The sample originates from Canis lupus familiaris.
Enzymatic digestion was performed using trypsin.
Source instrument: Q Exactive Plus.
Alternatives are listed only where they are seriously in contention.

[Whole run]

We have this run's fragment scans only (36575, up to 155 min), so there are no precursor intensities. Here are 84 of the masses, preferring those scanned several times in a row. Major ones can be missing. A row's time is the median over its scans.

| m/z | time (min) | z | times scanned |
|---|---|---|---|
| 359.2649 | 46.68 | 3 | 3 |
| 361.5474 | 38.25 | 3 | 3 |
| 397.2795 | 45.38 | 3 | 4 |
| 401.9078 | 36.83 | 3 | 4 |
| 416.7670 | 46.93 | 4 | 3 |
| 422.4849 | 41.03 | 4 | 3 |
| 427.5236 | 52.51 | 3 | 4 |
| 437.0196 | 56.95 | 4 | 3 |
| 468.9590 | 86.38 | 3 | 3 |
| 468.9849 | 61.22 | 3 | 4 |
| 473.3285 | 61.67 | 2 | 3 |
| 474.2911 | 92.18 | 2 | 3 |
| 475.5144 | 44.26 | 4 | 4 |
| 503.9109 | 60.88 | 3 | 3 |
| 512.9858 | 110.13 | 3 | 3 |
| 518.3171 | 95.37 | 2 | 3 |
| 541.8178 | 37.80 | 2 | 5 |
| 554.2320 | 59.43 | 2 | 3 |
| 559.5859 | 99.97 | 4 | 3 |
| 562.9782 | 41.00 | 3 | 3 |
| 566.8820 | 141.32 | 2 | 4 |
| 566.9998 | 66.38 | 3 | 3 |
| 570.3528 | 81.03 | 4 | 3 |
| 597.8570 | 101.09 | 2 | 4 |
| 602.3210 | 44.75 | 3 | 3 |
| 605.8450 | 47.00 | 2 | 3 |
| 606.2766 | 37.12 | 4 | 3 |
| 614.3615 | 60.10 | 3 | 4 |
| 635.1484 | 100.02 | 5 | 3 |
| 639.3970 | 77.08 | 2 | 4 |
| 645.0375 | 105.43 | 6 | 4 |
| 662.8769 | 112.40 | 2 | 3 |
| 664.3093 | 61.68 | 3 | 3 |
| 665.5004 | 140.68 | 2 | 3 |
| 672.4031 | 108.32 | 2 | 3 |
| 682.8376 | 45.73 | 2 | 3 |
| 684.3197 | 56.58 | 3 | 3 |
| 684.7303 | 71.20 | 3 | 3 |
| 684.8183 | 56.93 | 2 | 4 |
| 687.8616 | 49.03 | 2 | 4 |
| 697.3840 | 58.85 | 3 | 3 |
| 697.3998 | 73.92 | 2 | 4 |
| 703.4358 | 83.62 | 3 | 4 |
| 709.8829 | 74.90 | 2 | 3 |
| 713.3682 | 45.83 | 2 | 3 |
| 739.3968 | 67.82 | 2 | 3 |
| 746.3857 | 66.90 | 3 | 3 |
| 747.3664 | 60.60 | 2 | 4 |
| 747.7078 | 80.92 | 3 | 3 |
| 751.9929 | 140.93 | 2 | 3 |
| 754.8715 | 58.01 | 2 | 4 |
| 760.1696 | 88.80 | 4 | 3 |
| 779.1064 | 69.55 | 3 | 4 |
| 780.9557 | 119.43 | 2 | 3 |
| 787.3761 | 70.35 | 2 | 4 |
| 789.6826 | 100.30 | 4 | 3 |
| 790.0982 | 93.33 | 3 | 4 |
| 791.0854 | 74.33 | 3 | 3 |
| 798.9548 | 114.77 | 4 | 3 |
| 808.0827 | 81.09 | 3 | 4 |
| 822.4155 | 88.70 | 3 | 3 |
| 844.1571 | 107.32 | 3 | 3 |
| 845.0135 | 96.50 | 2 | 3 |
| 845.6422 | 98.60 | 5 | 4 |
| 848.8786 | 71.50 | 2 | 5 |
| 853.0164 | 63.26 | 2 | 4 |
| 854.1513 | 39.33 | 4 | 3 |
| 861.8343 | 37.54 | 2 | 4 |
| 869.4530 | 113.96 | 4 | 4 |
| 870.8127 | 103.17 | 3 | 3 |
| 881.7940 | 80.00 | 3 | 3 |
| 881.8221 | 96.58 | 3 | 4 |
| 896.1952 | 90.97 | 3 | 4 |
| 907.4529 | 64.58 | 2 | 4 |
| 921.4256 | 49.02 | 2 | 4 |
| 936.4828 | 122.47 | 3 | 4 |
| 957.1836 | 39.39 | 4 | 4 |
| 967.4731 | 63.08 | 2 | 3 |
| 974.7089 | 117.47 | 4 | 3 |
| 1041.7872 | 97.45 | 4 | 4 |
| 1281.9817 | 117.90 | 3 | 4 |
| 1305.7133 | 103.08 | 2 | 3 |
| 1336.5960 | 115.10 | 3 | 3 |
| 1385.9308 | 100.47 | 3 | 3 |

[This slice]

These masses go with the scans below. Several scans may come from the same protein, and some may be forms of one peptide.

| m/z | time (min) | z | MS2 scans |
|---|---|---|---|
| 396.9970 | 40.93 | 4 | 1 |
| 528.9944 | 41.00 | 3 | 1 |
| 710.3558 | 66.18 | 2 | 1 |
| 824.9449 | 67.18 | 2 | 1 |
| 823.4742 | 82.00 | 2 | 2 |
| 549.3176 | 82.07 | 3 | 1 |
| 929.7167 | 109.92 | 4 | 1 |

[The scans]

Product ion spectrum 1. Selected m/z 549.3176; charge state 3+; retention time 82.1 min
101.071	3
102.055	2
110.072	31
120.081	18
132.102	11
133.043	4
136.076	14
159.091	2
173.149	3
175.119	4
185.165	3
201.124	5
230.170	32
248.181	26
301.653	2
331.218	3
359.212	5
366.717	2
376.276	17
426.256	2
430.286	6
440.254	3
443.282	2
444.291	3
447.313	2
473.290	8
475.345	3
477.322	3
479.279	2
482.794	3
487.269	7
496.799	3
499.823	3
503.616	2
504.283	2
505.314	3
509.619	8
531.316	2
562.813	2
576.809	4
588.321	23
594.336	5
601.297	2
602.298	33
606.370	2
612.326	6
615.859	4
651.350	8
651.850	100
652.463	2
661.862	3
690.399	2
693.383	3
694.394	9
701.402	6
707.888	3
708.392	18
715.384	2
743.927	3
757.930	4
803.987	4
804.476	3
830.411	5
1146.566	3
Interpretation: (tmt)-EQDIDK(tmt)DLVI [almost certain]
Protein: SPARC (SPARC, A0A8I3MWF4)
Matched peaks: imm Q (101.071), imm E (102.055), y1 (132.102), whole tag (230.170), a1 (331.218), b1 (359.212), b2 (487.269), int DK(tmt)D (588.321), b6^2 (594.336), b3 (602.298), b7^2 (651.850), int DIDK(tmt) (701.402), b8^2 (708.392), b4 (715.384), b9^2 (757.930), b5 (830.411)

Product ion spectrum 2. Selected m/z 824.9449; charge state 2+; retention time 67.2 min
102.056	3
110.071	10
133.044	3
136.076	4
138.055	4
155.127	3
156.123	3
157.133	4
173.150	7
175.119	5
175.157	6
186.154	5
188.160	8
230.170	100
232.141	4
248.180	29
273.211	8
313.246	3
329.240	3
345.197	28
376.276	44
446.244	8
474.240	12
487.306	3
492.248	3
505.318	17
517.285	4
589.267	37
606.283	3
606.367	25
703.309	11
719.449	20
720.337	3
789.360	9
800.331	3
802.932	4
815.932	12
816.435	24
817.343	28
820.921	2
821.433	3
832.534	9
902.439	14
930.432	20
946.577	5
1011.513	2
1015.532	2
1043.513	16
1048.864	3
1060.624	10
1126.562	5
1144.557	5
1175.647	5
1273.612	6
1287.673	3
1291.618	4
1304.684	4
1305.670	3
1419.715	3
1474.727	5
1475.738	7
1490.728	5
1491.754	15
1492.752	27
Interpretation: (tmt)-DEDNNLLTEK(tmt) [almost certain]
Protein: SPARC (SPARC, A0A8I3MWF4)
Matched peaks: imm E (102.056), whole tag (230.170), b1 (345.197), y1 (376.276), a2 (446.244), b2 (474.240), y2-H2O (487.306), y2 (505.318), b3 (589.267), y3 (606.367), b4 (703.309), y4 (719.449), b5-NH3 (800.331), precursor-H2O^2 (815.932), precursor-NH3^2 (816.435), y5 (832.534), a6 (902.439), b6 (930.432), y6 (946.577), a7 (1015.532), b7 (1043.513), y7 (1060.624), b8-H2O (1126.562), y8 (1175.647), b9 (1273.612), y9-NH3 (1287.673), y9 (1304.684)

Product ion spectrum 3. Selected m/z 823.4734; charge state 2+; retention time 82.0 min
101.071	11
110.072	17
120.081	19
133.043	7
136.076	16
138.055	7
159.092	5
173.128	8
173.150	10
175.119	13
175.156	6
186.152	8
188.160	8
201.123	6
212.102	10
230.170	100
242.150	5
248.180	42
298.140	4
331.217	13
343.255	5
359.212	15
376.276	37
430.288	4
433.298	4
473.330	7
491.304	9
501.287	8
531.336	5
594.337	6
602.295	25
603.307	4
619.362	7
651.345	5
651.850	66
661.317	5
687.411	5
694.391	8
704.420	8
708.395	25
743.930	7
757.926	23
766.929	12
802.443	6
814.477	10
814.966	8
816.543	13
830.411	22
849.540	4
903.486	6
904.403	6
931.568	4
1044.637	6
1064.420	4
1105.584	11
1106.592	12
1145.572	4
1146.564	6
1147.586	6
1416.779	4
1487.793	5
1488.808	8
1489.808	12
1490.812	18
Same neutral mass as scan 1, in a different charge state and at about the same time. Shared peaks include scan 1's b1, b3, b5, b6^2, b7^2, b8^2 and b9^2.
Interpretation: (tmt)-EQDIDK(tmt)DLVI [almost certain]
Protein: SPARC (SPARC, A0A8I3MWF4)
Matched peaks: imm Q (101.071), whole tag (230.170), a1 (331.217), b1 (359.212), b6^2 (594.337), b3 (602.295), b7^2 (651.850), b8^2 (708.395), b9^2 (757.926), precursor-H2O^2 (814.477), precursor-NH3^2 (814.966), y5 (816.543), b5 (830.411), y6 (931.568), y7 (1044.637)

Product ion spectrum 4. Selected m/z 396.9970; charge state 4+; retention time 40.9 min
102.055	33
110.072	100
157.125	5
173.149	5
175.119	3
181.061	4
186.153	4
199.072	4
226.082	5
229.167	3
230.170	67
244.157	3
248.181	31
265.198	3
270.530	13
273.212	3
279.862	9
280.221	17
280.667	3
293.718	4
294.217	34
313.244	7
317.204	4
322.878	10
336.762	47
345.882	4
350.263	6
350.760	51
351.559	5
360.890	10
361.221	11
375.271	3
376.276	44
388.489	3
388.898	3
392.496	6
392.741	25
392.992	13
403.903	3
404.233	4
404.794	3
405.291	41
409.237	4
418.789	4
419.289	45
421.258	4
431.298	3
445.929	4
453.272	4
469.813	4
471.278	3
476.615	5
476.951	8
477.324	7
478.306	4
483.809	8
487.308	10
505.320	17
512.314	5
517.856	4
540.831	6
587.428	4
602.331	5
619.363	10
Interpretation: (tmt)-K(tmt)IHENEK(tmt) [highly likely]
Protein: SPARC (SPARC, A0A8I3MWF4)
Matched peaks: imm E (102.055), imm H (110.072), whole tag (230.170), y2-H2O^2 (244.157), b3^3 (279.862), b1^2 (294.217), b4^3 (322.878), b2^2 (350.760), b5^3 (360.890), b5^3 iso1 (361.221), y1 (376.276), precursor-H2O^4 (392.496), precursor-NH3^4 (392.741), precursor-NH3^4 iso1 (392.992), b6^3 (403.903), b3^2 (419.289), b4^2 (483.809), y2-H2O (487.308), y2 (505.320), b5^2 (540.831), b1 (587.428), y3-NH3 (602.331), y3 (619.363)

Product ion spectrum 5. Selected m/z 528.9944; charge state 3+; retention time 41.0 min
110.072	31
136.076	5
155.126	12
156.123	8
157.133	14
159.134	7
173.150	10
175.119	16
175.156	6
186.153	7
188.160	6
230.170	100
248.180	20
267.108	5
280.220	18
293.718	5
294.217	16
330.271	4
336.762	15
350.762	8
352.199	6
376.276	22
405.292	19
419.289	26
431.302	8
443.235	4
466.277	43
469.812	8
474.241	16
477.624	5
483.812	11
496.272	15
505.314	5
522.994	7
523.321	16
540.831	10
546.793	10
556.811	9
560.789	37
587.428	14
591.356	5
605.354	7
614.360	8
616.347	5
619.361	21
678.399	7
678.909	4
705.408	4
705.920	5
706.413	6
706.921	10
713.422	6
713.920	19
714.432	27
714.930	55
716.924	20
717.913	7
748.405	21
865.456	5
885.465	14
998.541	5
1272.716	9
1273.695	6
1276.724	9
Same neutral mass as scan 4, in a different charge state and at about the same time. Recurring here: that scan's b1^2, b2^2, b3^2, b4^2, b5^2, y1, y2 and y3.
Interpretation: (tmt)-K(tmt)IHENEK(tmt) [almost certain]
Protein: SPARC (SPARC, A0A8I3MWF4)
Matched peaks: imm H (110.072), whole tag (230.170), b1^2 (294.217), b2^2 (350.762), y1 (376.276), b3^2 (419.289), y5^2 (443.235), b4^2 (483.812), y2 (505.314), precursor-H2O^3 (522.994), precursor-NH3^3 (523.321), b5^2 (540.831), b1 (587.428), b6^2 (605.354), y3 (619.361), y4 (748.405), y5 (885.465), y6 (998.541)

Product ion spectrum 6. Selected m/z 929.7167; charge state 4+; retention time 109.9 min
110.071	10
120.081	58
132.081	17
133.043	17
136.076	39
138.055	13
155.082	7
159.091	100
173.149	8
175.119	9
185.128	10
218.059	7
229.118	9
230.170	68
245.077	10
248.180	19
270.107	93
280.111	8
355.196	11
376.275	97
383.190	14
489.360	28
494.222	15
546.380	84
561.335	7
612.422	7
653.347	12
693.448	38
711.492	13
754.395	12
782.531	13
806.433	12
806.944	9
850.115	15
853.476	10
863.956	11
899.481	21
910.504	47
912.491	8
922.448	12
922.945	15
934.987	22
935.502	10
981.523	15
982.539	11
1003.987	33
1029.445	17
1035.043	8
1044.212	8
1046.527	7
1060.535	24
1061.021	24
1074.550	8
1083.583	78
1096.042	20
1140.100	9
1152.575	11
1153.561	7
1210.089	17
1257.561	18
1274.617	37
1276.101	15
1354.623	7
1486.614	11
Interpretation: (tmt)-FFETC(cam)DLDNDK(tmt)YIALDEWAGC(cam)FGIK(tmt) via the M+1 peak [almost certain]
Protein: SPARC (SPARC, A0A8I3MWF4)
Matched peaks: imm F (120.081), imm C(cam) (133.043), imm Y (136.076), imm W (159.091), int IA (185.128), int GC(cam) (218.059), int DL (229.118), whole tag (230.170), int DE (245.077), y1 (376.275), y2 (489.360), y3 (546.380), b3 (653.347), y4 (693.448), b4 (754.395), y5 (853.476), y6 (910.504), b11^2 (922.448), b11^2 iso1 (922.945), y7 (981.523), b12^2 (1003.987), b6 (1029.445), b13^2 (1060.535), b14^2 (1096.042), b15^2 (1152.575), b16^2 (1210.089), b8 (1257.561), b17^2 (1274.617), b10 (1486.614)

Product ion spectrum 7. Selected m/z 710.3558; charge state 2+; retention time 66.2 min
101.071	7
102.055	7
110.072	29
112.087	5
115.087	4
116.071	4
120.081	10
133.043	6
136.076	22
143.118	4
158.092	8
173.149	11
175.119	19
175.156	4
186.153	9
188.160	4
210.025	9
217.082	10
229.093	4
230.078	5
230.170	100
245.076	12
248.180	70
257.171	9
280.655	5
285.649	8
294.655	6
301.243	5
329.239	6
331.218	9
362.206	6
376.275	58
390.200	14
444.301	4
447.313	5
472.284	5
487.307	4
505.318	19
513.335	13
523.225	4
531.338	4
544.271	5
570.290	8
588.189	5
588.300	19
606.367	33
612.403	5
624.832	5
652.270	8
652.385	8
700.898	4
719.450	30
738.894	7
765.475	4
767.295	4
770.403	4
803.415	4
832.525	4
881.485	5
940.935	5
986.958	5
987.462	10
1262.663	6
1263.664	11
Compared with scan 2, this peptide measures about 229.18 Da lighter. Recurring here: scan 2's y1, y2, y3 and y4.
Interpretation: DEDNNLLTEK(tmt) [highly likely]
Protein: SPARC (SPARC, A0A8I3MWF4)
Matched peaks: imm E (102.055), a2 (217.082), whole tag (230.170), b2 (245.076), y1 (376.275), y2-H2O (487.307), y2 (505.318), b5 (588.189), y3 (606.367), y4 (719.450)

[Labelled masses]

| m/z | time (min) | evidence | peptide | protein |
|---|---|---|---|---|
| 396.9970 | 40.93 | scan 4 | (tmt)-K(tmt)IHENEK(tmt) | SPARC |
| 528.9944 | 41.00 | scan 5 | (tmt)-K(tmt)IHENEK(tmt) | SPARC |
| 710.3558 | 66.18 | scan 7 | DEDNNLLTEK(tmt) | SPARC |
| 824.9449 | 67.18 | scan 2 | (tmt)-DEDNNLLTEK(tmt) | SPARC |
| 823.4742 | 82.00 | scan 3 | (tmt)-EQDIDK(tmt)DLVI | SPARC |
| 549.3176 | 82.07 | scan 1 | (tmt)-EQDIDK(tmt)DLVI | SPARC |
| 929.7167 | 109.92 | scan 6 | (tmt)-FFETC(cam)DLDNDK(tmt)YIALDEWAGC(cam)FGIK(tmt) via the M+1 peak | SPARC |

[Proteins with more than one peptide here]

- Scans 1, 2, 3, 4, 5, 6 and 7: 4 peptides of SPARC (SPARC, A0A8I3MWF4). These scans cover residues 201-210, 217-223 and 288-322 of its 322 residues.